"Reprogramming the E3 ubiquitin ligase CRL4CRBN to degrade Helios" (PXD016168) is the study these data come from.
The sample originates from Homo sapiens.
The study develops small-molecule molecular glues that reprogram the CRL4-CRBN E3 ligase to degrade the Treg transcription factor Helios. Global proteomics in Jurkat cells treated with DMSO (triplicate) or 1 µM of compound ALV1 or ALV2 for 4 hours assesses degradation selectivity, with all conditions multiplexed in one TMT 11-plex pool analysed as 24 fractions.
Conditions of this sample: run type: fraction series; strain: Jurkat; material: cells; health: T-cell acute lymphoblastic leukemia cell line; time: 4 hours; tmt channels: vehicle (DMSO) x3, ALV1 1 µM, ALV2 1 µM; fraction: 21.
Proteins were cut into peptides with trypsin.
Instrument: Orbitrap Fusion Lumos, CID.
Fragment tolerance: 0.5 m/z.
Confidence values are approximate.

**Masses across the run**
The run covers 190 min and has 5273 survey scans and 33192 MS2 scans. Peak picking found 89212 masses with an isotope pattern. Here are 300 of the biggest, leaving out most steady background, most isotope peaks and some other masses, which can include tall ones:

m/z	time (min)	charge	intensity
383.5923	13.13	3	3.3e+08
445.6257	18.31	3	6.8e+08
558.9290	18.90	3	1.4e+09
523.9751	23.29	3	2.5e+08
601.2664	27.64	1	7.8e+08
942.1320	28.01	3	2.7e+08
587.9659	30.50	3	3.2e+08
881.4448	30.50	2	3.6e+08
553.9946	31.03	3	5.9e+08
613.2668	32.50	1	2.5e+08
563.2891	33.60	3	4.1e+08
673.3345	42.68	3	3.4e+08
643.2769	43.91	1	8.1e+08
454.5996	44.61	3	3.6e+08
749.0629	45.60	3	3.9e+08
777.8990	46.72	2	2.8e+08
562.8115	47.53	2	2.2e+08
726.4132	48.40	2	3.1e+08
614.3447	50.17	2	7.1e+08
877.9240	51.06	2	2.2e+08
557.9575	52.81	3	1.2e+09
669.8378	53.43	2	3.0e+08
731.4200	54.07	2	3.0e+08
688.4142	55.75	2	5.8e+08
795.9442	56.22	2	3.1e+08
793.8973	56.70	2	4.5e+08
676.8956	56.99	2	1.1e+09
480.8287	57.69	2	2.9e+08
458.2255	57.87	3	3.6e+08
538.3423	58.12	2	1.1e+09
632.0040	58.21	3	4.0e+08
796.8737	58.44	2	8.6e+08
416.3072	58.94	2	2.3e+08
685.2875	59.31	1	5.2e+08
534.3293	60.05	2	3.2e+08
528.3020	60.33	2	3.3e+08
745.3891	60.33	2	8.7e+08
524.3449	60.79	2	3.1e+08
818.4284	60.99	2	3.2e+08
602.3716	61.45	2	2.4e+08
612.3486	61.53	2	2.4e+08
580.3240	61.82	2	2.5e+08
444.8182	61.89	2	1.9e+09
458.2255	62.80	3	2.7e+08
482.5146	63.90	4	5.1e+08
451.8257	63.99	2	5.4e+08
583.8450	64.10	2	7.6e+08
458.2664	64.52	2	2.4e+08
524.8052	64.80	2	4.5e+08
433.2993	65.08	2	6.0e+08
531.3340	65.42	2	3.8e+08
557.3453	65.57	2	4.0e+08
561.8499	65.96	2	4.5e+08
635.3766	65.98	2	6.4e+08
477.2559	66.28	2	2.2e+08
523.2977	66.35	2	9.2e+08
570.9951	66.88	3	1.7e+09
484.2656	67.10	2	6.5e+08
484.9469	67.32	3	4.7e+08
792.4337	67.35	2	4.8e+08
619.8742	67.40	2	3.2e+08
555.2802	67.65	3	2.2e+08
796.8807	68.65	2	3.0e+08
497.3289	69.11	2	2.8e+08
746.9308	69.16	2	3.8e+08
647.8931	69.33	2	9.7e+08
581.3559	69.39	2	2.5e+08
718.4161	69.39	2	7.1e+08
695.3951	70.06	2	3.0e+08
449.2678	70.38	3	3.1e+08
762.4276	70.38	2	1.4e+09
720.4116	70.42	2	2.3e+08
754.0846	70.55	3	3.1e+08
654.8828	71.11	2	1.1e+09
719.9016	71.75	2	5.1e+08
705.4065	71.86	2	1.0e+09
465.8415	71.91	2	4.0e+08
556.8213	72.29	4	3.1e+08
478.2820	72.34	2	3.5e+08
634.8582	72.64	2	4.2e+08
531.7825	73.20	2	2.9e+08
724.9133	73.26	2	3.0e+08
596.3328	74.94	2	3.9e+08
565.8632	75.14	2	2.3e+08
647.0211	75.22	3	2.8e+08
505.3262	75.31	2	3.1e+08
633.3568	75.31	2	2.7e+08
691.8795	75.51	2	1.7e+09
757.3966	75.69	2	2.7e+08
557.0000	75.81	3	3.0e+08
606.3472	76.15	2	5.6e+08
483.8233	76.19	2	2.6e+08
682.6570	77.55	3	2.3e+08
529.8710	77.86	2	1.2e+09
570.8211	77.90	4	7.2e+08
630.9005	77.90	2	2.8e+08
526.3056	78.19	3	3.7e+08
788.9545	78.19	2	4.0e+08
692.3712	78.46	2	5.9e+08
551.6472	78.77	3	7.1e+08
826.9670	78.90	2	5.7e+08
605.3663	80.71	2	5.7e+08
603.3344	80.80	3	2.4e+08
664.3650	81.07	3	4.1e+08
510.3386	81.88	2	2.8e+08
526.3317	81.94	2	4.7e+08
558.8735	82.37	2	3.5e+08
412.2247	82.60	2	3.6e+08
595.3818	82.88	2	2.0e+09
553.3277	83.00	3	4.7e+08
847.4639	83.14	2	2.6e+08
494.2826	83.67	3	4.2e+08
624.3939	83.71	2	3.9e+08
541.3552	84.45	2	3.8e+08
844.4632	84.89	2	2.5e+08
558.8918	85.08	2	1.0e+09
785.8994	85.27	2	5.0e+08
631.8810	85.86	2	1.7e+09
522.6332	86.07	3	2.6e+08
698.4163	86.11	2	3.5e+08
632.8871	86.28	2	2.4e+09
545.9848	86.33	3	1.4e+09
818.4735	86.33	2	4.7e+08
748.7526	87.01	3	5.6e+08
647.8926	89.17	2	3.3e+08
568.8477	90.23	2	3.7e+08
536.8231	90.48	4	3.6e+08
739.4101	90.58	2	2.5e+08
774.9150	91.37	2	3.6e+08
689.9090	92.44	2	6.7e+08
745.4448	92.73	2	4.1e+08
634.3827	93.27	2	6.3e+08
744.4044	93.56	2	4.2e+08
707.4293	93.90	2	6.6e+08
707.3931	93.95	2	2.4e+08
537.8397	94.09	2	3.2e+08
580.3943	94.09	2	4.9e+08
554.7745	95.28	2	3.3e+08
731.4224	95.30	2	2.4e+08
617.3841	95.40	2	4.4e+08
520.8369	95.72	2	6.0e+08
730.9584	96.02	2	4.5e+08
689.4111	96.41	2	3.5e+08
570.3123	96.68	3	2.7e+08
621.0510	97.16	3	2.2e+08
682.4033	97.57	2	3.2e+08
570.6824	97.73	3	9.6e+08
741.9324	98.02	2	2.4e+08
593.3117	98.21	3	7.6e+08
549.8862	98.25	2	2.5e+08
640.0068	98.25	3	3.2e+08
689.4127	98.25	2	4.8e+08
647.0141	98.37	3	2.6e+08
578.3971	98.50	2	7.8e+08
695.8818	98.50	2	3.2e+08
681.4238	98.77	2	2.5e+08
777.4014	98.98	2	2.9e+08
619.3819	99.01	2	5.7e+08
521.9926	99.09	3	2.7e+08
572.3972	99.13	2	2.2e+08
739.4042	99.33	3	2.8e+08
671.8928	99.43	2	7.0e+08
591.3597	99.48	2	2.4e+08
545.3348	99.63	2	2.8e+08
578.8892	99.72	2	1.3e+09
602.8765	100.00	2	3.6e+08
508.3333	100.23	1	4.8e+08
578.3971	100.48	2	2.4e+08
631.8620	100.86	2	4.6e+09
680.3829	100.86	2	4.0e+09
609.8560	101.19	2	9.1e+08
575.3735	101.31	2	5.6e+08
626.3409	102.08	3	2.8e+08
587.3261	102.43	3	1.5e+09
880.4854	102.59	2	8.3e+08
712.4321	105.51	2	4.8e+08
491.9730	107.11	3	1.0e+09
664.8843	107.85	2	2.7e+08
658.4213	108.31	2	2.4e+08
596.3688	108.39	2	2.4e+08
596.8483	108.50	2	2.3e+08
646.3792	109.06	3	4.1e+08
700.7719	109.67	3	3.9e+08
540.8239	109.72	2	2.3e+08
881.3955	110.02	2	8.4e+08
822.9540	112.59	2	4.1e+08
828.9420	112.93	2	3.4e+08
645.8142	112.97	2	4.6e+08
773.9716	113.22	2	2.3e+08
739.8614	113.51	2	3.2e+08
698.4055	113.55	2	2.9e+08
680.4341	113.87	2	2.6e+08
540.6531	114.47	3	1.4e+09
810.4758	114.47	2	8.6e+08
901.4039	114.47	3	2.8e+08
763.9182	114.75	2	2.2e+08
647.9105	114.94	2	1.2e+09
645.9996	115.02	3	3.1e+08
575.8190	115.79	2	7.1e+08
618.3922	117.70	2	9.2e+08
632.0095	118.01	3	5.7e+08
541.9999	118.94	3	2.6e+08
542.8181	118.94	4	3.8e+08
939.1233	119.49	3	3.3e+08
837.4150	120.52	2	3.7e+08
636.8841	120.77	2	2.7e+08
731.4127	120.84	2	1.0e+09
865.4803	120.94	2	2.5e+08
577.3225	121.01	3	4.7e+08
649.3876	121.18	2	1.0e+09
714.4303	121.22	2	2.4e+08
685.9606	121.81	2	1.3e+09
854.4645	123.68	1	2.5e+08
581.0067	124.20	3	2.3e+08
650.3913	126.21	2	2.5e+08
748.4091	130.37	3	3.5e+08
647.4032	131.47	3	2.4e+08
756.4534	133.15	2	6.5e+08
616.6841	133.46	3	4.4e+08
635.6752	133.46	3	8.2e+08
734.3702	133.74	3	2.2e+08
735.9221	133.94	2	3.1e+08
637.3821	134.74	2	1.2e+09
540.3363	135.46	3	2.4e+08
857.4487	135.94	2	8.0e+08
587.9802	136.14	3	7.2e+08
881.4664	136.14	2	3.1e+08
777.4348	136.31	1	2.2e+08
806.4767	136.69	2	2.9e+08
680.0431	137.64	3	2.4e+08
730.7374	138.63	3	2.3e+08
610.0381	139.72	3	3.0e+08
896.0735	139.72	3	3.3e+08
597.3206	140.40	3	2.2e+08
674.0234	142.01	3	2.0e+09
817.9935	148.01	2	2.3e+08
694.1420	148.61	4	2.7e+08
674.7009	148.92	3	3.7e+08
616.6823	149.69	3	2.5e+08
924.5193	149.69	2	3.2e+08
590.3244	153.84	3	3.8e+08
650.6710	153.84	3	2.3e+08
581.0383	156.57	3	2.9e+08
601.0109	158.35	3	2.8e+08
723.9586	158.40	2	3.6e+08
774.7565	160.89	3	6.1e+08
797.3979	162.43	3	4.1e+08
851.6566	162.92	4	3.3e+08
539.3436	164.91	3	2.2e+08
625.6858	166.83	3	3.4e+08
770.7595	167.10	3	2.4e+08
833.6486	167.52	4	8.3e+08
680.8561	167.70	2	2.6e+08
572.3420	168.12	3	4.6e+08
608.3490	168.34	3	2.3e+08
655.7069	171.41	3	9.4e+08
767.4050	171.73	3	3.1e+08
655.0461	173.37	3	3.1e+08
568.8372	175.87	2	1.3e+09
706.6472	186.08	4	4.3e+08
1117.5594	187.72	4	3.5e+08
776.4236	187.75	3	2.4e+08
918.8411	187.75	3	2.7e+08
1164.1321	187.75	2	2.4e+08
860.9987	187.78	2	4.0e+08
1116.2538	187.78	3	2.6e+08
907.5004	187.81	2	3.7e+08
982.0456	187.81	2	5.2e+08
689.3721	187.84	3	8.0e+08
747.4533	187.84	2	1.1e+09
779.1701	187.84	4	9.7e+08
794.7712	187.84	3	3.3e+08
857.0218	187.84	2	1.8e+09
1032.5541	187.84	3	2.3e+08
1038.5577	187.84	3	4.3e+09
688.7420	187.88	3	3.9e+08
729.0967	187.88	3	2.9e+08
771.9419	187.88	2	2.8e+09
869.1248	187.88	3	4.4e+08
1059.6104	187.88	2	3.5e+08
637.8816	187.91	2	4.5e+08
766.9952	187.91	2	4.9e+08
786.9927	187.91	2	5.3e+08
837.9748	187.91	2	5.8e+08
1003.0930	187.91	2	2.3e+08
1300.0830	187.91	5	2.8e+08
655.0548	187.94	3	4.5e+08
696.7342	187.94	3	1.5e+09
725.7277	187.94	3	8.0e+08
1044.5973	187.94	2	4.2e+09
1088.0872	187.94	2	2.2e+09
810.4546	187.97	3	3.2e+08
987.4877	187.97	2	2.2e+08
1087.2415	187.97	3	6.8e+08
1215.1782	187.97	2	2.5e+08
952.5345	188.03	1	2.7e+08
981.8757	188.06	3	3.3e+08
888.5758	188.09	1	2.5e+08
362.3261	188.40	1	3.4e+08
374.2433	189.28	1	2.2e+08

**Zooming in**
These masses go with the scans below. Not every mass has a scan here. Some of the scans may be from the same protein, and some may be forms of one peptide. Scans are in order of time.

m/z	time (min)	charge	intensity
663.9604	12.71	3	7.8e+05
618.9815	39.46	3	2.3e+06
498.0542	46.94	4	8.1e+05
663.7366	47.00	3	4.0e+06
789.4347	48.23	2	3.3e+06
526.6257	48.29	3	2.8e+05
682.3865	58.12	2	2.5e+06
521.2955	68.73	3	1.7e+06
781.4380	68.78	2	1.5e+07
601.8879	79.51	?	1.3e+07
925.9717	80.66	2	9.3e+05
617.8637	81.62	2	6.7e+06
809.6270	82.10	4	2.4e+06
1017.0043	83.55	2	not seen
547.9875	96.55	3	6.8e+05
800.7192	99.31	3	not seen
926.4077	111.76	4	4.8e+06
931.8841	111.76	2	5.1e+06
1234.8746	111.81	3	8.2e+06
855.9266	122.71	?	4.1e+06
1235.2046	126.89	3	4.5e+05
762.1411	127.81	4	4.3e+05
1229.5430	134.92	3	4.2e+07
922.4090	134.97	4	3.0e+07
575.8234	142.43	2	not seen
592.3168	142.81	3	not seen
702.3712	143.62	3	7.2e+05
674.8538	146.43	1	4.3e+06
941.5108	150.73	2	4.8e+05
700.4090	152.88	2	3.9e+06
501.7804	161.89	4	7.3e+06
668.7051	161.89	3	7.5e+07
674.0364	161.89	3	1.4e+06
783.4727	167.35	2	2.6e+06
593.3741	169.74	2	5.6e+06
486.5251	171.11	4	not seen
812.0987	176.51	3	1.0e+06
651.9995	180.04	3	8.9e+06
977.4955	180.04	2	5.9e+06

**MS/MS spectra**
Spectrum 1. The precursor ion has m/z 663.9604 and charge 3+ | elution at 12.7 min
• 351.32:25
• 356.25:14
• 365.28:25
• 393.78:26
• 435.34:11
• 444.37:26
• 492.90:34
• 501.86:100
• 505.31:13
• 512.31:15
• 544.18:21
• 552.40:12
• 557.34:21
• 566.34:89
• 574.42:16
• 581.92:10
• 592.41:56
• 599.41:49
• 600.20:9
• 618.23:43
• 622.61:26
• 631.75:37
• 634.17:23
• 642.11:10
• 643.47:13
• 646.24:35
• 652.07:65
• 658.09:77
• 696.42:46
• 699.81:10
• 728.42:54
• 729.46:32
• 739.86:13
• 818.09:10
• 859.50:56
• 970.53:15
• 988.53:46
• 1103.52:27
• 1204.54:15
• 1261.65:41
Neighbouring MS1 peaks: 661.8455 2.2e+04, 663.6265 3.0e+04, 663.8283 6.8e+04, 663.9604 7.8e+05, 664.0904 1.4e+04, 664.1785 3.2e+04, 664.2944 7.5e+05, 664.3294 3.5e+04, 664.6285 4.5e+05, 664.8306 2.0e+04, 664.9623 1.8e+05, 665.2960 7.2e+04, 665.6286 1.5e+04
Ion assignments:
393.78  b6++
444.37  b7++
492.90  b8-H2O++
501.86  b8++
505.31  b3+
512.31  y4+
552.40  y9++
557.34  b9-H2O++
566.34  b9++
574.42  b4-H2O+
592.41  b4+
599.41  y5+
631.75  b10++ or y11++
658.09  precursor-H2O+++
696.42  b11++
699.81  y12++
728.42  y6+
739.86  b12++
818.09  b14-H2O++
859.50  y7+
970.53  y8-H2O+
988.53  y8+
1103.52  y9+
1204.54  y10+
1261.65  y11+
Best hit: (tmt)-STSSHGTDEMESSSYR
P(correct): 0.99
Alternatives: none

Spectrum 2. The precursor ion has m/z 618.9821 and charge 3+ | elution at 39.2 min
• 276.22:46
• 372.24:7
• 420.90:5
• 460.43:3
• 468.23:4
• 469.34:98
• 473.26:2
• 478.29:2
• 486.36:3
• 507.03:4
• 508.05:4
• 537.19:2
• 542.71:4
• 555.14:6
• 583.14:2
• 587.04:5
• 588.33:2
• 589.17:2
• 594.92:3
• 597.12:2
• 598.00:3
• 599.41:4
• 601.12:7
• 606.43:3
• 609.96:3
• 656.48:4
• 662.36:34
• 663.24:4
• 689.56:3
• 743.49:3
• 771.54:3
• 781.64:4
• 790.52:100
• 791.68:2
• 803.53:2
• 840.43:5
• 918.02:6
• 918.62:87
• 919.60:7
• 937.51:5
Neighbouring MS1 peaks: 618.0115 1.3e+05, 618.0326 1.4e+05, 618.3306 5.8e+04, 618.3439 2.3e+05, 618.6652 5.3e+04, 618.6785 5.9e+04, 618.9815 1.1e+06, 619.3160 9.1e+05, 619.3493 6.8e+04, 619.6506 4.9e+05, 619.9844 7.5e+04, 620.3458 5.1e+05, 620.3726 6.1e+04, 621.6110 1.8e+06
Ion assignments:
276.22  y2+
372.24  y6++
420.90  y7++
469.34  y8++
478.29  y4+
486.36  b2+
588.33  y5-H2O+
599.41  b3+
606.43  y5+
656.48  b4+
689.56  b10++
743.49  y6+
790.52  b12++
803.53  b5+
840.43  y7+
918.62  b6+
919.60  b6+ iso1
937.51  y8+
Best hit: (tmt)-QQLGFDPPHQSDTR
P(correct): 0.99
Alternatives: none

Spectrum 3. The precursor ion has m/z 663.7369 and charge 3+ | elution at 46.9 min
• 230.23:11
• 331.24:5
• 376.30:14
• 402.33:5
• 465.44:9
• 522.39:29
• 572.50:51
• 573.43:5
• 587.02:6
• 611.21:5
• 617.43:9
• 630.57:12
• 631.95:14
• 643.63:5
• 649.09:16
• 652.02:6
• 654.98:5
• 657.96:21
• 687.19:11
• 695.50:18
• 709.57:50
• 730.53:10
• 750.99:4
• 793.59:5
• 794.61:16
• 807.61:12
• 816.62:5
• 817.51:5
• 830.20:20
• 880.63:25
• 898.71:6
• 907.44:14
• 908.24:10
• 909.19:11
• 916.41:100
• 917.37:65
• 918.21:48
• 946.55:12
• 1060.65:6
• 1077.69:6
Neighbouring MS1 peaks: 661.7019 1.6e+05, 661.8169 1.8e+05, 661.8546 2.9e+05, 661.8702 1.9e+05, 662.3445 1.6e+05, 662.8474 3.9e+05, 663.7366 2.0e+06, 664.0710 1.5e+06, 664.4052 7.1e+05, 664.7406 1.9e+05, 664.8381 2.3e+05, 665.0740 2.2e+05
Ion assignments:
331.24  b1+
376.30  y1+
402.33  b2+
572.50  y3+
573.43  y3+ iso1
587.02  y6++
617.43  b4+
630.57  y7++
657.96  precursor-H2O+++
687.19  y8++
709.57  b9++
730.53  b5+
750.99  y9++
794.61  y10++
807.61  b11++
830.20  y11++
946.55  b7+
1060.65  b8+
Best hit: (tmt)-TASQLSENK(tmt)PVK(tmt)
P(correct): 0.99
Alternatives: none

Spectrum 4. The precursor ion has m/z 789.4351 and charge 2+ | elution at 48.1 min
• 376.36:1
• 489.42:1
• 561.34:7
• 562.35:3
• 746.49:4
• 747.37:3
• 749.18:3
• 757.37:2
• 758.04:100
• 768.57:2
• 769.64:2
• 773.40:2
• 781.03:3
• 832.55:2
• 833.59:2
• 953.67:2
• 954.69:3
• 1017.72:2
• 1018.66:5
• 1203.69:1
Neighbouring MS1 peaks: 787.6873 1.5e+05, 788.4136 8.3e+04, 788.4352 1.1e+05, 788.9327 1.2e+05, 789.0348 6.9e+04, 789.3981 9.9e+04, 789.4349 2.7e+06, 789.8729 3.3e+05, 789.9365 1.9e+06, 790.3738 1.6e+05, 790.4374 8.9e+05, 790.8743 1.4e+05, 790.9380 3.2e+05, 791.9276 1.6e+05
Ion assignments:
376.36  y1+
489.42  y2+
561.34  b3+
562.35  b3+ iso1
746.49  b5+
832.55  y5+
Best hit: (tmt)-SEDGQPM(ox)VLK(tmt)
P(correct): 0.90
Alternatives: none

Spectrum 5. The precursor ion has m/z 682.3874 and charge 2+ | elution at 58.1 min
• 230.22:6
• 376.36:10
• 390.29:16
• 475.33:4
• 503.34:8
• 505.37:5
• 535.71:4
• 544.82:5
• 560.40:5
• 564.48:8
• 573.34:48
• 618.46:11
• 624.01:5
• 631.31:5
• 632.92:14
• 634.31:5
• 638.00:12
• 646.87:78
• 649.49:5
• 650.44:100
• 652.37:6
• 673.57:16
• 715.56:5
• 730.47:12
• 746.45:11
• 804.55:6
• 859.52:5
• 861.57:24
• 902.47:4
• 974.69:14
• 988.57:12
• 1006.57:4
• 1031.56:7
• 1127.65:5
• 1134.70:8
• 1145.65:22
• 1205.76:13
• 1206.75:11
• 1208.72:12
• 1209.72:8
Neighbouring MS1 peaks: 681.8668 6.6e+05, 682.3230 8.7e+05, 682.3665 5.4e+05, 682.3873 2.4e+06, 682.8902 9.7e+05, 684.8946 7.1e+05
Ion assignments:
376.36  y1+
390.29  b1+
475.33  a2+
503.34  b2+
505.37  y2+
560.40  b3+
618.46  y3+
673.57  precursor-H2O++
730.47  y4-NH3+
746.45  b5+
804.55  y5+
859.52  b6+
861.57  y6+
974.69  y7+
988.57  b7+
Best hit: (tmt)-C(cam)IGGEIEK(tmt)
P(correct): 0.99
Alternatives: none

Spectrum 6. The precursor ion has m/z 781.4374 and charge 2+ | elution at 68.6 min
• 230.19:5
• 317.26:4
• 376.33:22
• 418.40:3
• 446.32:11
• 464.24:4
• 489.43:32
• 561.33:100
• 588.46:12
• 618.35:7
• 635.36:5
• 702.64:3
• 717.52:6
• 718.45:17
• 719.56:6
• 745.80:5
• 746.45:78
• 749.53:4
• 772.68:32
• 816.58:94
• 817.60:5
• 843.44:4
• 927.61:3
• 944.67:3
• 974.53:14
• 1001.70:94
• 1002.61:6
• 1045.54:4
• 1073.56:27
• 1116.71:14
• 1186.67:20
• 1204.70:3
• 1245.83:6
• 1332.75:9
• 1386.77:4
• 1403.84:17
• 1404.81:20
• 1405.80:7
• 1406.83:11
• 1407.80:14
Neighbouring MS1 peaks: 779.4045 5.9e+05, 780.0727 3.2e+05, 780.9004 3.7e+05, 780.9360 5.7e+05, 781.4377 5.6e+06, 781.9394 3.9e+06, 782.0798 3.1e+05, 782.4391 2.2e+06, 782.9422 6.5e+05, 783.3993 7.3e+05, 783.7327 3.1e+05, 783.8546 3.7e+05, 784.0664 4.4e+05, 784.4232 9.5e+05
Relative to scan 4, this peptide measures about 16.00 Da lighter. Shared peaks include that scan's b3+, b5+, y1+ and y2+. Moved by the same mass: scan 4's y5+ to 816.58.
Ion assignments:
317.26  b1+
376.33  y1+
418.40  a2+
446.32  b2+
489.43  y2+
561.33  b3+
588.46  y3+
618.35  b4+
702.64  y4-NH3+
718.45  a5+
719.56  y4+
746.45  b5+
772.68  precursor-H2O++
816.58  y5+
817.60  y5+ iso1
843.44  b6+
927.61  y6-NH3+
944.67  y6+
974.53  b7+
1001.70  y7+
1002.61  y7+ iso1
1045.54  a8+
1073.56  b8+
1116.71  y8+
1186.67  b9+
1245.83  y9+
Best hit: (tmt)-SEDGQPMVLK(tmt)
P(correct): 0.99
Alternatives: none

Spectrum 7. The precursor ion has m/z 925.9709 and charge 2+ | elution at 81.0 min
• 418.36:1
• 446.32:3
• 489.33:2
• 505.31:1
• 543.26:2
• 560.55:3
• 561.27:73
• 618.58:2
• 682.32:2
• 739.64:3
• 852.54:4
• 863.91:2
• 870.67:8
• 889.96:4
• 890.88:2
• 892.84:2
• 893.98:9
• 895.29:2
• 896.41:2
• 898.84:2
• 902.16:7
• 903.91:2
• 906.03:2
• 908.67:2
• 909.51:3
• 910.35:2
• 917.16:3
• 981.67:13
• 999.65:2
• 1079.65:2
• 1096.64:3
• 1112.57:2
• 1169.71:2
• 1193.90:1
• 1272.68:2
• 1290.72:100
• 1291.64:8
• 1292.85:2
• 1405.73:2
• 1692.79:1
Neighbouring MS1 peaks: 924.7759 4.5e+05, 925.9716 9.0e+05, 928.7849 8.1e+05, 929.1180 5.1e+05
Ion assignments:
418.36  a2+
446.32  b2+
561.27  b3+
682.32  y6+
739.64  y7+
870.67  b6+
917.16  precursor-H2O++
981.67  y9+
1096.64  y10+
1112.57  b8+
1169.71  b9+
1290.72  y12+
1291.64  y12+ iso1
Best hit: (tmt)-SEDPPDELGPPLAER
P(correct): 0.99
Alternatives: none

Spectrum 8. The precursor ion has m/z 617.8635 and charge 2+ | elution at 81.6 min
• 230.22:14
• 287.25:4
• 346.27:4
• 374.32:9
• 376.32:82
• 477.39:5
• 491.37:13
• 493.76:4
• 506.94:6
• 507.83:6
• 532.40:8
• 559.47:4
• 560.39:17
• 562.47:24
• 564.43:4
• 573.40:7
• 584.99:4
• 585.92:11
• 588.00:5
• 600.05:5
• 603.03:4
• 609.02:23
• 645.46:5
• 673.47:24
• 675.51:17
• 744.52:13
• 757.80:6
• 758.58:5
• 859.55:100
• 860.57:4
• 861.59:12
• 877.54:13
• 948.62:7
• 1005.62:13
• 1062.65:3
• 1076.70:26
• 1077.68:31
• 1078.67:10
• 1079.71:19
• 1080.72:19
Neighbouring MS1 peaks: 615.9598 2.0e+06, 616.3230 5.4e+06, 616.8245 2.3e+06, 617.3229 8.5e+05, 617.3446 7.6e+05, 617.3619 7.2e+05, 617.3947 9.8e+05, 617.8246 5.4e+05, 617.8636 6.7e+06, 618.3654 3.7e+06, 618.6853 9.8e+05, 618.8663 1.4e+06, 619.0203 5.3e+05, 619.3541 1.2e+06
Ion assignments:
287.25  b1+
346.27  a2+
374.32  b2+
376.32  y1+
491.37  y2+
532.40  a3+
560.39  b3+
562.47  y3+
609.02  precursor-H2O++
645.46  a4+
673.47  b4+
675.51  y4+
744.52  b5+
859.55  b6+
860.57  b6+ iso1
861.59  y5+
948.62  y6+
Best hit: (tmt)-GSWLADK(tmt)
P(correct): 0.99
Alternatives: none

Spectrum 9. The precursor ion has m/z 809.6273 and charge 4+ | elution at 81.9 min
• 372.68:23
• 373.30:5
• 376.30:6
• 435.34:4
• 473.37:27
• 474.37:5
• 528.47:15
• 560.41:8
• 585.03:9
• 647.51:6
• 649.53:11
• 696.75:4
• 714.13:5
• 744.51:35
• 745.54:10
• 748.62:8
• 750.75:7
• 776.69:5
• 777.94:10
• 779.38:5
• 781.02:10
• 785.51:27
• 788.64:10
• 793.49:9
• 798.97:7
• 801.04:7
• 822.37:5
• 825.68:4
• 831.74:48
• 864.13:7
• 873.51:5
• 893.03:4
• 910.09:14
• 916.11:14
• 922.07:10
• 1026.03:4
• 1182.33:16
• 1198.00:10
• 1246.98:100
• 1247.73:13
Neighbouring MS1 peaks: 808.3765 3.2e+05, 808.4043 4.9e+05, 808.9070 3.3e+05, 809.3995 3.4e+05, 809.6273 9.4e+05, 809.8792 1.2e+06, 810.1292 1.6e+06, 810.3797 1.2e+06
Ion assignments:
372.68  y5++
376.30  y1+
435.34  b6++
473.37  y2+
474.37  y2+ iso1
528.47  b8++
560.41  y3+
585.03  b9++
647.51  y4+
649.53  b10++
714.13  b11++
744.51  y5+
745.54  y5+ iso1
748.62  b12-H3PO4++ or y11++
785.51  precursor-H3PO4++++
788.64  b18+++ or b12-H2O++
798.97  b19-H3PO4+++
831.74  b19+++
873.51  y6+
922.07  b22+++
1182.33  b18++
1198.00  b19-H3PO4++
1246.98  b19++
Best hit: (tmt)-TAHNSEADLEES(ph)FNEHELEPSSPK(tmt)
P(correct): 0.85
Alternatives: none

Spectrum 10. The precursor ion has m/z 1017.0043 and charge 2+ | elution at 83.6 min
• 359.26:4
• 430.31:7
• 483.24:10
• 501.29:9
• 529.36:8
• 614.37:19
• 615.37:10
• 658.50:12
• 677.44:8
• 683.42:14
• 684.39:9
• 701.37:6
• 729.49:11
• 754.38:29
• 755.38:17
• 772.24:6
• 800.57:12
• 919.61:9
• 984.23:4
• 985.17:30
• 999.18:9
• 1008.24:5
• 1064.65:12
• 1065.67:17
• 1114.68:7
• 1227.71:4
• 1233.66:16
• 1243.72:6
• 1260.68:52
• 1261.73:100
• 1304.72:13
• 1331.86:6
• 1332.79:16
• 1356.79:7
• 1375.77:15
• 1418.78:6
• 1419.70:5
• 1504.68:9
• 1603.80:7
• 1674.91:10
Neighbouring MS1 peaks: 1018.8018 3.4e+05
Ion assignments:
359.26  b1+
430.31  b2+
501.29  y4-H2O+ or a3+
529.36  b3+
658.50  b4+
677.44  y6+
701.37  a5+
729.49  b5+
800.57  b6+
919.61  y8+
1008.24  precursor-H2O++
1114.68  b9+
1227.71  b10+
1233.66  y11+
1304.72  y12+
1356.79  b11+
1375.77  y13+
1504.68  y14+
1603.80  y15+
1674.91  y16+
Best hit: (tmt)-EAVEAAGQELESASQER
P(correct): 0.99
Alternatives: none

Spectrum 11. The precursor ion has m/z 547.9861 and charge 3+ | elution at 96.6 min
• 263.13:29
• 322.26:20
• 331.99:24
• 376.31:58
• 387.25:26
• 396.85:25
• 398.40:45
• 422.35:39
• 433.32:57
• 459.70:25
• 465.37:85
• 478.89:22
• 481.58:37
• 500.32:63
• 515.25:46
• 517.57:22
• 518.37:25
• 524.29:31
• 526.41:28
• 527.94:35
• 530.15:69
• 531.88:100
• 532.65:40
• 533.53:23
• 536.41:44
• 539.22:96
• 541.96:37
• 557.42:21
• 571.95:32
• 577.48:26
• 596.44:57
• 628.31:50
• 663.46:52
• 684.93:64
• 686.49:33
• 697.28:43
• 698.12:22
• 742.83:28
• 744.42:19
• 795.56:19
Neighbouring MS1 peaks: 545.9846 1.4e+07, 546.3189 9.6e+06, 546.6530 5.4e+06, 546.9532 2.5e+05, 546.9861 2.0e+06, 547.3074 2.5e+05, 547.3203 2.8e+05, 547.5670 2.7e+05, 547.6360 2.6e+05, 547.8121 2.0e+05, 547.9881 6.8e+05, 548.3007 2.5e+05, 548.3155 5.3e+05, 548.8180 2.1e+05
Ion assignments:
322.26  b3++
387.25  y3+
422.35  b5++
478.89  b6++
500.32  y4+
541.96  precursor-H2O+++
557.42  y5+
571.95  b8++
628.31  b9++
684.93  b10++
686.49  y6+
Best hit: (tmt)-RQEAELEGLLVR
P(correct): 0.95
Alternatives: none

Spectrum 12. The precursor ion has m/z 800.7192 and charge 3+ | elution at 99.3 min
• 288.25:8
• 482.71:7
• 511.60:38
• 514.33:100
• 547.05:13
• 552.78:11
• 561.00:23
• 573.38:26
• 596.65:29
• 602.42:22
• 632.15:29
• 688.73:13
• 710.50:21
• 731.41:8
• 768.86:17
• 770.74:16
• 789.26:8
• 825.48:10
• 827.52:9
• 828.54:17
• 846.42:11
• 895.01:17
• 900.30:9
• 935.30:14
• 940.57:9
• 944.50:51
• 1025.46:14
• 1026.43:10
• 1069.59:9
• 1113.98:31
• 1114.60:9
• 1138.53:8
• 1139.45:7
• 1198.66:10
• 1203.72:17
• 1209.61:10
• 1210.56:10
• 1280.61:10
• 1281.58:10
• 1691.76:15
Ion assignments:
482.71  b7++
511.60  b8++
561.00  b9++
596.65  b10++
632.15  b11++
688.73  b12++
768.86  b13++
770.74  b5+
827.52  b6+
1025.46  y8+
1026.43  y8+ iso1
1113.98  b19++
1138.53  y9+
1209.61  y10+
1210.56  y10+ iso1
1280.61  y11+
1281.58  y11+ iso1
Best hit: (tmt)-PIC(cam)AVGHGVAALC(cam)C(cam)ATNEDR
P(correct): 0.99
Alternatives: none

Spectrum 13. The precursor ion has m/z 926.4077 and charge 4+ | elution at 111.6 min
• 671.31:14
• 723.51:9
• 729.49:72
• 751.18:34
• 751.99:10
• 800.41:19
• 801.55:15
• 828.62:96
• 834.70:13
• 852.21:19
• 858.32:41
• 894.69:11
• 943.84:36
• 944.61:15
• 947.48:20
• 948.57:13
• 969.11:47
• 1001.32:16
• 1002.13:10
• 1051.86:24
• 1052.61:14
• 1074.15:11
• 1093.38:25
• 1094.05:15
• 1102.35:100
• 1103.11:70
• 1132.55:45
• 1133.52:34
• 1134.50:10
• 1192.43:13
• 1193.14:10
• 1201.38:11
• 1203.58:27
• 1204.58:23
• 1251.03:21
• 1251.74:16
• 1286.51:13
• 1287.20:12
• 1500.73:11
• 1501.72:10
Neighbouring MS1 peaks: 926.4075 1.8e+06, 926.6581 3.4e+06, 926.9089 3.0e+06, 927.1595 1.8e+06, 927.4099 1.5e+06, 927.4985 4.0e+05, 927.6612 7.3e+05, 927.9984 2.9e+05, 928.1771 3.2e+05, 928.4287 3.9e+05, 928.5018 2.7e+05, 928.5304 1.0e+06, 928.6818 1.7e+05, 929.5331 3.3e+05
Ion assignments:
671.31  y6+
751.18  y14++
800.41  y7+
852.21  y16++
943.84  b14++
947.48  y8+
948.57  y8+ iso1
1001.32  b15++
1051.86  b16++
1102.35  b17++
1132.55  y10+
1133.52  y10+ iso1
1201.38  b19++
1203.58  y11+
1204.58  y11+ iso1
1251.03  b20++
1286.51  b21++
1500.73  y14+
1501.72  y14+ iso1
Best hit: (tmt)-TEDSIRDYEDGM(ox)EVDTTPTVAGQFEDADVDH
P(correct): 0.90
Alternatives: none

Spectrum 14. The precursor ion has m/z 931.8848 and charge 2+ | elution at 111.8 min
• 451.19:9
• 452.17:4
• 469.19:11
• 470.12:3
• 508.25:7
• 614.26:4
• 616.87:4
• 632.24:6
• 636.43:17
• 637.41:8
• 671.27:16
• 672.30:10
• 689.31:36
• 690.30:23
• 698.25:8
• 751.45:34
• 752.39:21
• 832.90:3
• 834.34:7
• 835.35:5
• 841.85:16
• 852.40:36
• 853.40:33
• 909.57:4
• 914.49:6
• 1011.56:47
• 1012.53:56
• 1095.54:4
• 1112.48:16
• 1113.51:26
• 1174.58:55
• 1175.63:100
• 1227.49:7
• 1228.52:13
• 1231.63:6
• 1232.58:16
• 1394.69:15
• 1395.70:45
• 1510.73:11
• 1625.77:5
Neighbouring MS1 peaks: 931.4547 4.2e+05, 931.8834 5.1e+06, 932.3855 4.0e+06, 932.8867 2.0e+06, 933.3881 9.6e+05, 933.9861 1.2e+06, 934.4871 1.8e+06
Ion assignments:
451.19  y4-H2O+
469.19  y4+
470.12  y4+ iso1
614.26  y5-H2O+
632.24  y5+
636.43  b4+
637.41  b4+ iso1
671.27  y6-H2O+
689.31  y6+
751.45  b5+
752.39  b5+ iso1
834.34  y7-H2O+
835.35  y7-H2O+ iso1
852.40  y7+
1011.56  b7+
1112.48  y9+
1174.58  b8+
1227.49  y10+
1231.63  b9+
1394.69  b10+
Best hit: (tmt)-GGYEDPYYGYDDGY
P(correct): 0.90
Alternatives: none

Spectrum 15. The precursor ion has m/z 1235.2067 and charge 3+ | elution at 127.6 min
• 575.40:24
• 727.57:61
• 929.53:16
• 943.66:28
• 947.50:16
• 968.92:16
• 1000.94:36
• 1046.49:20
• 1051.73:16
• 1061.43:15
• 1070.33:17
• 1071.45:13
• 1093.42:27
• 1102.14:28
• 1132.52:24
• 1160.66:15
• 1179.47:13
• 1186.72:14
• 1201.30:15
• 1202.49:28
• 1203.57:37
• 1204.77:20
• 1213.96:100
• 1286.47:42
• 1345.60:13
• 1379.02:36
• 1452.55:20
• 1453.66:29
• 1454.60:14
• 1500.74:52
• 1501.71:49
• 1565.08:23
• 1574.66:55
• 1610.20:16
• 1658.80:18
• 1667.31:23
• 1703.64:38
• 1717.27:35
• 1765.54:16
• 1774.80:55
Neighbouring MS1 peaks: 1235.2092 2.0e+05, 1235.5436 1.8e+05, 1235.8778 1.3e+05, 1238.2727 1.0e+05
Relative to scan 13, the neutral mass is about 1.00 Da heavier. Shared peaks include that scan's b14++, b15++, b16++, b17++, b19++, b21++ and y8+.
Ion assignments:
575.40  b3+
727.57  b10++
929.53  y8-H2O+
943.66  b14++
947.50  y8+
1000.94  b15++
1046.49  b7+
1051.73  b16++
1093.42  b17-H2O++ or b17-NH3++
1102.14  b17++
1201.30  b19++
1286.47  b21++
1379.02  b23++
1452.55  b24++
1453.66  b10+
1454.60  b10+ iso1
1565.08  y28++
1574.66  b26++
1610.20  b27++
1658.80  b28-H2O++
1703.64  y16+
1717.27  b29++
1774.80  b30++
Best hit: (tmt)-TEDSIRDYEDGM(ox)EVDTTPTVAGQ(deam)FEDADVDH
P(correct): 0.50
Alternatives: none

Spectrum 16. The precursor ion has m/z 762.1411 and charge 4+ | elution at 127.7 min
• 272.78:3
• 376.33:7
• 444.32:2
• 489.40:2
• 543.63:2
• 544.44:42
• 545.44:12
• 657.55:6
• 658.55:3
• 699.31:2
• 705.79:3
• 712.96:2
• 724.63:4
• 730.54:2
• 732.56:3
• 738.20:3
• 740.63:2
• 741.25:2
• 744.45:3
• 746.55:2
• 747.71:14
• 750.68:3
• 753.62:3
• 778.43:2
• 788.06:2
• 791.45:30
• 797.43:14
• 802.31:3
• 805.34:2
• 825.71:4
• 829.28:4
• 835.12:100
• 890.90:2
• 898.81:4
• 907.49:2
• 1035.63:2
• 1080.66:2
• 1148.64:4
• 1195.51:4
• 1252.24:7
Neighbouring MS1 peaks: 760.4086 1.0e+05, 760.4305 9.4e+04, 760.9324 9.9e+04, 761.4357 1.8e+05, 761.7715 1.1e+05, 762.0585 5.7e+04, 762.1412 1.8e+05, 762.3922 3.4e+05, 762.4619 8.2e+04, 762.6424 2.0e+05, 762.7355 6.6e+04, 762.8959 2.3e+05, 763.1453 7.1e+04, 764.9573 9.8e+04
Ion assignments:
272.78  y3++
376.33  y1+
544.44  y3+
545.44  y3+ iso1
747.71  b16-H2O+++
797.43  b17+++
802.31  b18-H3PO4+++
835.12  b18+++
1080.66  b16-H3PO4++
Best hit: (tmt)-K(tmt)ADSEEERDDVS(ph)TLGSMLPAK(tmt)
P(correct): 0.25
Alternatives: (tmt)-K(tmt)ADSEEERDDVSTLGS(ph)MLPAK(tmt), probability 0.25; (tmt)-K(tmt)ADS(ph)EEERDDVSTLGSMLPAK(tmt), probability 0.20; (tmt)-K(tmt)ADSEEERDDVST(ph)LGSMLPAK(tmt), probability 0.10

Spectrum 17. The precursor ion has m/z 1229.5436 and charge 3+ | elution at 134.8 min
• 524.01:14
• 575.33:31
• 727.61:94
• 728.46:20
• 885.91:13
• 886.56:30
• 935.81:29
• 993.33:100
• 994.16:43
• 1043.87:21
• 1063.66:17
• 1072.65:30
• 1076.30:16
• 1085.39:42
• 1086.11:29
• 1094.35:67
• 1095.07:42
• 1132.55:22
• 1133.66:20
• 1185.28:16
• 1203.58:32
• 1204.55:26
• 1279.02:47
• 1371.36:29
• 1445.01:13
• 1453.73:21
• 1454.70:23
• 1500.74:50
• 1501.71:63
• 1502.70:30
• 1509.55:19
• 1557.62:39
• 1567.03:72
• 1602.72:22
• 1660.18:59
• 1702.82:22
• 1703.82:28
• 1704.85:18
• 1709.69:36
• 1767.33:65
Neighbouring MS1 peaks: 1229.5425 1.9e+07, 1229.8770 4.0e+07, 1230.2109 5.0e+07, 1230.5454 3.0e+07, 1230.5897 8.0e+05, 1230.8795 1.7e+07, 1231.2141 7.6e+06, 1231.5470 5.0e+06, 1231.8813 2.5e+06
Against scan 13, the neutral mass is about 15.99 Da lighter. Recurring here: scan 13's y10+, y11+ and y14+. Moved by the same mass, divided by the ion's charge: that scan's b14++ to 935.81, b15++ to 993.33, b16++ to 1043.87, b17++ to 1094.35.
Ion assignments:
524.01  b7++
575.33  b3+
727.61  b10++
885.91  b13++
935.81  b14++
993.33  b15++
1043.87  b16++
1094.35  b17++
1132.55  y10+
1133.66  y10+ iso1
1203.58  y11+
1204.55  y11+ iso1
1453.73  b10+
1454.70  b10+ iso1
1500.74  y14+
1702.82  y16+
1703.82  y16+ iso1
Best hit: (tmt)-TEDSIRDYEDGMEVDTTPTVAGQFEDADVDH
P(correct): 0.90
Alternatives: none

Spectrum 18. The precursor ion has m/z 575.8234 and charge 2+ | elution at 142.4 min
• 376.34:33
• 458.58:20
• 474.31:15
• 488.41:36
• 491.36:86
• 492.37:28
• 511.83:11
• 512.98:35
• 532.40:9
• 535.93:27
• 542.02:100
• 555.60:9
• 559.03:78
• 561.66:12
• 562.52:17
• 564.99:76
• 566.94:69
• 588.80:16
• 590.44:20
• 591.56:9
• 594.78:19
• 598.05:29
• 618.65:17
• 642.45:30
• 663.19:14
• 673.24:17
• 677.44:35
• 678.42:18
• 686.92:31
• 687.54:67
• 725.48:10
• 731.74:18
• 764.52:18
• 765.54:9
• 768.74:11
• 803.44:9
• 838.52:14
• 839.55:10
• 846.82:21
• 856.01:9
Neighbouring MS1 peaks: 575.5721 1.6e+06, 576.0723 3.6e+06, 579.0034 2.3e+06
Ion assignments: no assignments
Best hit: unassigned

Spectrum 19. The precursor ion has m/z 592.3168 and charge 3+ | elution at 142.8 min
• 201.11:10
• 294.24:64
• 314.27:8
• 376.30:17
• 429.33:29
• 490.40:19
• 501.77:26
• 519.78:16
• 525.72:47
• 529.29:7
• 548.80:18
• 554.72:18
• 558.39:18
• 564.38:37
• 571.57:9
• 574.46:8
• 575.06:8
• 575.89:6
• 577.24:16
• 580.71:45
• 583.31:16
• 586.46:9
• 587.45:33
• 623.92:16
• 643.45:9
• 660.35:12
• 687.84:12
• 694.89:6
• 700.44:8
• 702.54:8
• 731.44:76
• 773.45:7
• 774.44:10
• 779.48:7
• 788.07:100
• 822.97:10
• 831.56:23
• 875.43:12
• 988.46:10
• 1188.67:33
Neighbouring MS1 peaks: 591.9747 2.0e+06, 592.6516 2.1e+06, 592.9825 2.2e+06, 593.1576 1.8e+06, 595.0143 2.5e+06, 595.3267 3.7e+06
Ion assignments:
201.11  b2+
294.24  y3++
314.27  b3+
376.30  y1+
490.40  y2+
501.77  y6++
525.72  y11+++
529.29  b5+
558.39  y7++
587.45  y3+
623.92  y8++
643.45  b11++
660.35  b6+
687.84  y9++
700.44  b12++
702.54  y4+
731.44  y10++
773.45  b7+
788.07  y11++
1188.67  b10+
Best hit: SLLSQMLHYDPNK(tmt)
P(correct): 0.99
Alternatives: none

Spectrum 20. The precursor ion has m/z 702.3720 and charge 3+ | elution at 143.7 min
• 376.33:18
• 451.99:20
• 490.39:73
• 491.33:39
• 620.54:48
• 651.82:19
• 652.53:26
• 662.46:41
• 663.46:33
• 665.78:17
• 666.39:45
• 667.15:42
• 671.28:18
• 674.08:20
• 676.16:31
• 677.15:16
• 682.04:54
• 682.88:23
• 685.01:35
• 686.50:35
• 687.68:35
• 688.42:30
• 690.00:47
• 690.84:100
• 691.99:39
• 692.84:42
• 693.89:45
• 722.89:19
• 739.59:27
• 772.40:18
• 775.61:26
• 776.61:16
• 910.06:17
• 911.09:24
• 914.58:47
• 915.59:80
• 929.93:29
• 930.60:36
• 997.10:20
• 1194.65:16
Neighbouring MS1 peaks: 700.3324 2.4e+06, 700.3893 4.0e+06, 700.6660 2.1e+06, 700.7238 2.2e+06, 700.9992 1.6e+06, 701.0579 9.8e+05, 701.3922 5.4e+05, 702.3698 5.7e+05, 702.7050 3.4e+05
Ion assignments:
662.46  y5+
665.78  b10++
688.42  b4-NH3+
775.61  y6+
776.61  y6+ iso1
Best hit: (tmt)-VFNDQSASDHIVQFLR
P(correct): 0.30
Alternatives: none

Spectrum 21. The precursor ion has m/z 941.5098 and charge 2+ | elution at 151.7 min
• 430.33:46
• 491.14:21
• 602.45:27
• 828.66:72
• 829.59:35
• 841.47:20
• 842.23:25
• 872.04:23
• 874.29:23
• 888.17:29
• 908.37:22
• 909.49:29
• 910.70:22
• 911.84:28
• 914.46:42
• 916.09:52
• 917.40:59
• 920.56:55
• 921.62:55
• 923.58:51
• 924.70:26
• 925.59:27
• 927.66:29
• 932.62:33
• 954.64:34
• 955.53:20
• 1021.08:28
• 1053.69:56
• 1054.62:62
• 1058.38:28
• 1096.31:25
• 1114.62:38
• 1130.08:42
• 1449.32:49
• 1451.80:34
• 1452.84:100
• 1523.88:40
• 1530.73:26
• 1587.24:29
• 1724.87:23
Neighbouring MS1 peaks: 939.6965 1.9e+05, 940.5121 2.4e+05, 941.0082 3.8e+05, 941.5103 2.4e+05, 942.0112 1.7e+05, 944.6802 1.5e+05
Ion assignments:
430.33  b2+
602.45  y5+
828.66  y7+
829.59  y7+ iso1
841.47  b6+
927.66  y8+
954.64  b7+
955.53  b7+ iso1
1053.69  b8+
1451.80  y13+
Best hit: (tmt)-EAPQGELVPEAWGLR via the M+1 peak
P(correct): 0.80
Alternatives: none

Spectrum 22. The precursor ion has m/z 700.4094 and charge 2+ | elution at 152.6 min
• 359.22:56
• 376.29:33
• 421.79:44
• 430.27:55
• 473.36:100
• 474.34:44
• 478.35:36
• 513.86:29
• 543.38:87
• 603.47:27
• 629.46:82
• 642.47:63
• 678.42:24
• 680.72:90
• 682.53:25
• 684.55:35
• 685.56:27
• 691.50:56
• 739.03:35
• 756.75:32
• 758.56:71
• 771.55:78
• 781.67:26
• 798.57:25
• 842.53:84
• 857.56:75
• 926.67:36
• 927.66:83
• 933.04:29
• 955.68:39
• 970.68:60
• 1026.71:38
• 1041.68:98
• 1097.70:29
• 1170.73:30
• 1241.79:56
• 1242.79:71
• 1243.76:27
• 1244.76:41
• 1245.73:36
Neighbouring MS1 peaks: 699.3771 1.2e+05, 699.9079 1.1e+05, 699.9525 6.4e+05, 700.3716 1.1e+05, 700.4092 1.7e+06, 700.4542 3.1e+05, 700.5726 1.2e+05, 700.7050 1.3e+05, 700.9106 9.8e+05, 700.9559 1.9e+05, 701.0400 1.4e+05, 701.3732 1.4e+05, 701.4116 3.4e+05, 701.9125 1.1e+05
Ion assignments:
359.22  b1+
430.27  b2+
543.38  b3+
629.46  y7+
642.47  b4+
691.50  precursor-H2O++
758.56  y8+
771.55  b5+
842.53  b6+
857.56  y9+
955.68  b7+
970.68  y10+
1026.71  b8+
1041.68  y11+
1097.70  b9+
Best hit: (tmt)-EALVEALAAAGR
P(correct): 0.99
Alternatives: none

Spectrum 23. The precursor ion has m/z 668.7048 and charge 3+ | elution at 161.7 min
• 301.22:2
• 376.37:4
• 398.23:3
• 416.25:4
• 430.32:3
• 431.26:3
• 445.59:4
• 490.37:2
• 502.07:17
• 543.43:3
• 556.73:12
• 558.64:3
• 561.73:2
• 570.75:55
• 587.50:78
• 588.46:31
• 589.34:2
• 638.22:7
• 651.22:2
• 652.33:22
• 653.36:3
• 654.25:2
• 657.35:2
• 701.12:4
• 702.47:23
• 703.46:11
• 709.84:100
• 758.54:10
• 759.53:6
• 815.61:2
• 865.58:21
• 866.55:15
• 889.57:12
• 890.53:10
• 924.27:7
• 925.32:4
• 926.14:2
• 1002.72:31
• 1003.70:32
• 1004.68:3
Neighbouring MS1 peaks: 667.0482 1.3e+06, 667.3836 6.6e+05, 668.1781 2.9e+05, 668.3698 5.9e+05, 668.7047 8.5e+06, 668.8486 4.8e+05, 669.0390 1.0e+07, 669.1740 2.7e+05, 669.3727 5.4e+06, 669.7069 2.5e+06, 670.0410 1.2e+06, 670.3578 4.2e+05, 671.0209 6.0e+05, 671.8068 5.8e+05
Against scan 19, the neutral mass is about 229.16 Da heavier. Shared peaks include scan 19's y1+, y2+, y3+, y4+ and y7++. Moved by the same mass: that scan's b2+ to 430.32, b3+ to 543.43, b5+ to 758.54, b6+ to 889.57.
Ion assignments:
376.37  y1+
430.32  b2+
445.59  b6++
490.37  y2+
502.07  b7++ or y6++
543.43  b3+
558.64  y7++
570.75  b8++
587.50  y3+
588.46  y3+ iso1
652.33  b9++
702.47  y4+
703.46  y4+ iso1
709.84  b10++
758.54  b5+
759.53  b5+ iso1
865.58  y5+
889.57  b6+
1002.72  b7+ or y6+
Best hit: (tmt)-SLLSQMLHYDPNK(tmt)
P(correct): 0.99
Alternatives: none

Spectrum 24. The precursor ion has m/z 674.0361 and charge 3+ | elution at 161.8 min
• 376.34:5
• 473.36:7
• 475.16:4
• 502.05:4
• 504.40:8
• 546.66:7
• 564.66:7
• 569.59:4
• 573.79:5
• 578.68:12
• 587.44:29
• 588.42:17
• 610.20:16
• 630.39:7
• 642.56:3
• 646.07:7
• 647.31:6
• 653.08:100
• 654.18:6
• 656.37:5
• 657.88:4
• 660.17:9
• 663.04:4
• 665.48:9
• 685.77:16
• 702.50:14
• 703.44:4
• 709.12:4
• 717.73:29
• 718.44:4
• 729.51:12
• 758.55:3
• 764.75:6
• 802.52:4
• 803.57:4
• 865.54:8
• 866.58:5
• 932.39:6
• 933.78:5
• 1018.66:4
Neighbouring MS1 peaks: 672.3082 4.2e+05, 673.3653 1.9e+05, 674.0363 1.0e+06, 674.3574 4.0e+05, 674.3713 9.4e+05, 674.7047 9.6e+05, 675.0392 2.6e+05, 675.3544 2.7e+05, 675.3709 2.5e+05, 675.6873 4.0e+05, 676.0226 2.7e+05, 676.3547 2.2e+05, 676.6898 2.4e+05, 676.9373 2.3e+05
Compared with scan 23, the neutral mass is about 15.99 Da heavier. The peaks in common include that scan's b5+, y1+, y3+, y4+ and y5+. Shifted by that mass, divided by the ion's charge: that scan's b8++ to 578.68, b9++ to 660.17, b10++ to 717.73.
Ion assignments:
376.34  y1+
473.36  y2-NH3+
502.05  y6++
578.68  b8++
587.44  y3+
630.39  b4+
660.17  b9++
702.50  y4+
703.44  y4+ iso1
717.73  b10++
758.55  b5+
865.54  y5+
866.58  y5+ iso1
1018.66  b7+
Best hit: (tmt)-SLLSQM(ox)LHYDPNK(tmt)
P(correct): 0.99
Alternatives: none

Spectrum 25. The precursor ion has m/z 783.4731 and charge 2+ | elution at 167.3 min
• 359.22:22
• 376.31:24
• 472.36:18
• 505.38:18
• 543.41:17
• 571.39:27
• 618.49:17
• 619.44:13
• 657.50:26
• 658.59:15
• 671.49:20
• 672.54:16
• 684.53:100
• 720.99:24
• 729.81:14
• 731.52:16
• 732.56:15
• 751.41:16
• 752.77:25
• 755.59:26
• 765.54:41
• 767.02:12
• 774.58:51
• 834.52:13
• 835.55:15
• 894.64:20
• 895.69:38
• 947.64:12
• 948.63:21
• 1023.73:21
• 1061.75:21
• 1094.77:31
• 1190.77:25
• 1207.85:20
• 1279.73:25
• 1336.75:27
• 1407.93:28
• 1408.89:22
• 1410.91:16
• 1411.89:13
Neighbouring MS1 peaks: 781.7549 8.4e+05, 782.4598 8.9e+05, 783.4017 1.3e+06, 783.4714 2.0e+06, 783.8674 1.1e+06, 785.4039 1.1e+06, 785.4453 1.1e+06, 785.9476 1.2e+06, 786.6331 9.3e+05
Ion assignments:
359.22  b1+
376.31  y1+
472.36  b2+
505.38  y2+
543.41  b3+
618.49  y3+
671.49  b4+
731.52  y4+
834.52  b5+
894.64  y5+
947.64  b6+
Best hit: (tmt)-EIAQYLLEK(tmt) via the M+1 peak
P(correct): 0.90
Alternatives: none

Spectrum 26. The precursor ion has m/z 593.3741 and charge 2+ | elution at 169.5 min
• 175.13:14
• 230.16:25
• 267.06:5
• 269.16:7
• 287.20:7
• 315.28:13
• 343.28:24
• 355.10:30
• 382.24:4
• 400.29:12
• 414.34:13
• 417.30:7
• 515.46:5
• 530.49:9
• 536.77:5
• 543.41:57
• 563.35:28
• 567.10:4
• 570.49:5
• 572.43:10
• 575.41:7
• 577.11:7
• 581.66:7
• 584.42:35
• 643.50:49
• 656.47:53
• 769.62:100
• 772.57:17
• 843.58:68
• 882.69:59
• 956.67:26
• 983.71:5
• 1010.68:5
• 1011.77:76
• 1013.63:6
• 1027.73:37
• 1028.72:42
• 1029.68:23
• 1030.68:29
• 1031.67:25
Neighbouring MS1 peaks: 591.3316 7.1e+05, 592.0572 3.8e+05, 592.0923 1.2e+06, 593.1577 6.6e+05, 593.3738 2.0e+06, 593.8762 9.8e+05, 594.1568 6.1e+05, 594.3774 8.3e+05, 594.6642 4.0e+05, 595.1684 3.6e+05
Ion assignments:
175.13  y1+
287.20  y2-NH3+
315.28  a1+
343.28  b1+
400.29  y3-NH3+
414.34  b2+
417.30  y3+
515.46  a3+
530.49  y4+
543.41  b3+
584.42  precursor-H2O++
643.50  y5+
656.47  b4+
769.62  b5+
772.57  y6+
843.58  y7+
882.69  b6+
983.71  a7+
1011.77  b7+
Best hit: (tmt)-LAELLLER
P(correct): 0.99
Alternatives: none

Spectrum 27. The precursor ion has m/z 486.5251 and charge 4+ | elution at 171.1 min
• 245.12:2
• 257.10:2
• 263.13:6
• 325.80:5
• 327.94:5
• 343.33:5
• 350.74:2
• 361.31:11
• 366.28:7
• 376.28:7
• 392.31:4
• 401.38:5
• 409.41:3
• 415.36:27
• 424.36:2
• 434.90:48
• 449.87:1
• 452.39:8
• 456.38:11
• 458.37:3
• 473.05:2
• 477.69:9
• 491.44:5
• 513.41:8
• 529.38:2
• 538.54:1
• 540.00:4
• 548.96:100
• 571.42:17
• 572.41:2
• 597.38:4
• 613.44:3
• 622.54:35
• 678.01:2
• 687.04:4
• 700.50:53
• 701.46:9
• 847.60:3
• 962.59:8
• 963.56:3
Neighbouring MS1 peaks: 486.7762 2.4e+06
Ion assignments:
325.80  y3++
343.33  b1+
361.31  y4++
376.28  y1+
415.36  y8+++
434.90  y5++
452.39  y9-H2O+++
456.38  b2+
491.44  y6++
513.41  y2+
540.00  y7-H2O++
548.96  y7++
571.42  b3+
572.41  b3+ iso1
613.44  y8-H2O++
622.54  y8++
678.01  y9-H2O++
687.04  y9++
700.50  b4+
701.46  b4+ iso1
847.60  b5+
962.59  b6+
963.56  b6+ iso1
Best hit: (tmt)-ILDEFDLFAHHK(tmt)
P(correct): 0.99
Alternatives: none

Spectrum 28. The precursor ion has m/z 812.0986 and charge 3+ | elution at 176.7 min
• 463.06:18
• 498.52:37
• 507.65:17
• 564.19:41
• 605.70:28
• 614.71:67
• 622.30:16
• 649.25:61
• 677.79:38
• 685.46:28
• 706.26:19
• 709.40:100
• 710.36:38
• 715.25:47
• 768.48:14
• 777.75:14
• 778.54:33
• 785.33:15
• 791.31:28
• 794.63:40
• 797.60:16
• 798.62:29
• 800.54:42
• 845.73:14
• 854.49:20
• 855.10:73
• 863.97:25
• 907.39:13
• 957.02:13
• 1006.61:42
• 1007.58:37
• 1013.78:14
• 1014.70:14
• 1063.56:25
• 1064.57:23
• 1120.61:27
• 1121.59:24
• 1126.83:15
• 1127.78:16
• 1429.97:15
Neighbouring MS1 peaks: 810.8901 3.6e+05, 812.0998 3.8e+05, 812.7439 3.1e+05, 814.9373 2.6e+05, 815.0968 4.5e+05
Ion assignments:
622.30  y6+
649.25  b12-H2O++
685.46  b5+
706.26  b14-H2O++
709.40  y7+
710.36  y7+ iso1
715.25  b14++
798.62  b6+
854.49  b17-H2O++
863.97  b17++
907.39  b18++
1006.61  y10+
1013.78  b9+
1063.56  y11+
1120.61  y12+
1121.59  y12+ iso1
1126.83  b10+
Best hit: (tmt)-LVSGVLGSALTSGGPSLSAM(ox)GN(deam)GR
P(correct): 0.80
Alternatives: none

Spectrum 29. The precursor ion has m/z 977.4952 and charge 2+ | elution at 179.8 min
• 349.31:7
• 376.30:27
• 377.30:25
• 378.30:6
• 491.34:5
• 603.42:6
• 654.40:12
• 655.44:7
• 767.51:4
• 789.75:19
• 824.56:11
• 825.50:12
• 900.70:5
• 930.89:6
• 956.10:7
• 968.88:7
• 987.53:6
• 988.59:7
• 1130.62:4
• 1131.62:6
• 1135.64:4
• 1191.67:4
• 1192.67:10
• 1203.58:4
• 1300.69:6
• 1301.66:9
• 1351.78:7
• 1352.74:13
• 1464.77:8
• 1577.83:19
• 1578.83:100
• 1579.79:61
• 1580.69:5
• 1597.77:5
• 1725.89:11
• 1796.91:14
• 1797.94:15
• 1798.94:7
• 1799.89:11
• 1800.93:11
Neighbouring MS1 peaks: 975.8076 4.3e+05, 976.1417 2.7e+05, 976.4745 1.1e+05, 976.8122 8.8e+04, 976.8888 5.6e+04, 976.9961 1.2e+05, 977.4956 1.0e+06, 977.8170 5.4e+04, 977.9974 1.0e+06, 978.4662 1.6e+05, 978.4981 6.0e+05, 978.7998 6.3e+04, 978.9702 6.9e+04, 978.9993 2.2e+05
Ion assignments:
349.31  a1+
376.30  y1+
377.30  b1+
378.30  b1+ iso1
491.34  y2+
603.42  b3+
654.40  y3+
655.44  y3+ iso1
767.51  y4+
789.75  y11++
824.56  y5+
987.53  y6+
1130.62  b7+
1191.67  y8+
1300.69  b9+
1351.78  y9+
1577.83  y11+
1578.83  b11+
1579.79  b11+ iso1
Best hit: (tmt)-FPEC(cam)GFYGLYDK(tmt)
P(correct): 0.99
Alternatives: none

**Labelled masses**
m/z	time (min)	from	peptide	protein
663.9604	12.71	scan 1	(tmt)-STSSHGTDEMESSSYR	PHF6
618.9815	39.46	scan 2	(tmt)-QQLGFDPPHQSDTR	ATP11B
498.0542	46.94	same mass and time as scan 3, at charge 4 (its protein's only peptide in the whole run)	(tmt)-TASQLSENK(tmt)PVK(tmt)	NKTR (rests on one peptide)
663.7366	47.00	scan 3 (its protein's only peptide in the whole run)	(tmt)-TASQLSENK(tmt)PVK(tmt)	NKTR (rests on one peptide)
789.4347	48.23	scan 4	(tmt)-SEDGQPM(ox)VLK(tmt)	KDM3B
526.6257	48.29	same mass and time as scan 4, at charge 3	(tmt)-SEDGQPM(ox)VLK(tmt)	KDM3B
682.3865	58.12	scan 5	(tmt)-C(cam)IGGEIEK(tmt)	ATP11B
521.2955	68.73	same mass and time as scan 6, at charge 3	(tmt)-SEDGQPMVLK(tmt)	KDM3B
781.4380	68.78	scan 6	(tmt)-SEDGQPMVLK(tmt)	KDM3B
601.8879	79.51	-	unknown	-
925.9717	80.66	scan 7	(tmt)-SEDPPDELGPPLAER	GRPEL2
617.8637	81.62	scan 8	(tmt)-GSWLADK(tmt)	CCDC88B
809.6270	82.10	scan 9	(tmt)-TAHNSEADLEES(ph)FNEHELEPSSPK(tmt)	PHF6
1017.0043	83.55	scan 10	(tmt)-EAVEAAGQELESASQER	CCDC88B
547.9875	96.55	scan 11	(tmt)-RQEAELEGLLVR	CCDC88B
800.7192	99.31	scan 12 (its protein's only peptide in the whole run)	(tmt)-PIC(cam)AVGHGVAALC(cam)C(cam)ATNEDR	GATD1 (rests on one peptide)
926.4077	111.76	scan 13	(tmt)-TEDSIRDYEDGM(ox)EVDTTPTVAGQFEDADVDH	CLNS1A
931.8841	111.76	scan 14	(tmt)-GGYEDPYYGYDDGY	HNRNPR
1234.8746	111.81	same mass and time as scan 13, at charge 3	(tmt)-TEDSIRDYEDGM(ox)EVDTTPTVAGQFEDADVDH	CLNS1A
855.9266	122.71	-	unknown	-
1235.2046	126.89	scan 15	(tmt)-TEDSIRDYEDGM(ox)EVDTTPTVAGQ(deam)FEDADVDH (uncertain)	CLNS1A, if the peptide is right
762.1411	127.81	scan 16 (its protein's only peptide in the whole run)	(tmt)-K(tmt)ADSEEERDDVS(ph)TLGSMLPAK(tmt) (site uncertain)	PHC1 (rests on one peptide)
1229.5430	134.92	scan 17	(tmt)-TEDSIRDYEDGMEVDTTPTVAGQFEDADVDH	CLNS1A
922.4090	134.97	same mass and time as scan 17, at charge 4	(tmt)-TEDSIRDYEDGMEVDTTPTVAGQFEDADVDH	CLNS1A
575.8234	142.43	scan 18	unknown	-
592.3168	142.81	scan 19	SLLSQMLHYDPNK(tmt)	CDK2
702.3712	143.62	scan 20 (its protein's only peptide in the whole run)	(tmt)-VFNDQSASDHIVQFLR (only a guess)	OTUB2, if the peptide is right (rests on one peptide)
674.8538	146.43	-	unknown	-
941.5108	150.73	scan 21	(tmt)-EAPQGELVPEAWGLR via the M+1 peak (uncertain)	CCDC88B, if the peptide is right
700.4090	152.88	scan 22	(tmt)-EALVEALAAAGR	CCDC88B
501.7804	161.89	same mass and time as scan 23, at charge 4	(tmt)-SLLSQMLHYDPNK(tmt)	CDK2
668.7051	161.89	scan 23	(tmt)-SLLSQMLHYDPNK(tmt)	CDK2
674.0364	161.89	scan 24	(tmt)-SLLSQM(ox)LHYDPNK(tmt)	CDK2
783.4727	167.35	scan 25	(tmt)-EIAQYLLEK(tmt) via the M+1 peak	-
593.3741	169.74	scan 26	(tmt)-LAELLLER	CCDC88B
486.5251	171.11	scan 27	(tmt)-ILDEFDLFAHHK(tmt)	ORC4
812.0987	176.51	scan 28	(tmt)-LVSGVLGSALTSGGPSLSAM(ox)GN(deam)GR (uncertain)	KDM3B, if the peptide is right
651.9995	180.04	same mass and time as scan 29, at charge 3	(tmt)-FPEC(cam)GFYGLYDK(tmt)	PRKD2
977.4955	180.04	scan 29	(tmt)-FPEC(cam)GFYGLYDK(tmt)	PRKD2

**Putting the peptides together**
- Scans 1 and 9: 2 peptides of PHD finger protein 6 (PHF6, Q8IWS0). These scans cover residues 134-157 and 181-196 of its 365 residues.
- Scans 2 and 5: 2 peptides of Phospholipid-transporting ATPase IF (ATP11B, Q9Y2G3). These scans cover residues 7-20 and 605-612 of its 1177 residues.
- Scans 8, 10, 11, 22 and 26: 5 peptides of Coiled-coil domain-containing protein 88B (CCDC88B, A6NC98). These scans cover residues 227-234, 795-823, 1087-1098 and 1313-1319 of its 1476 residues. Scan 21 may belong here too.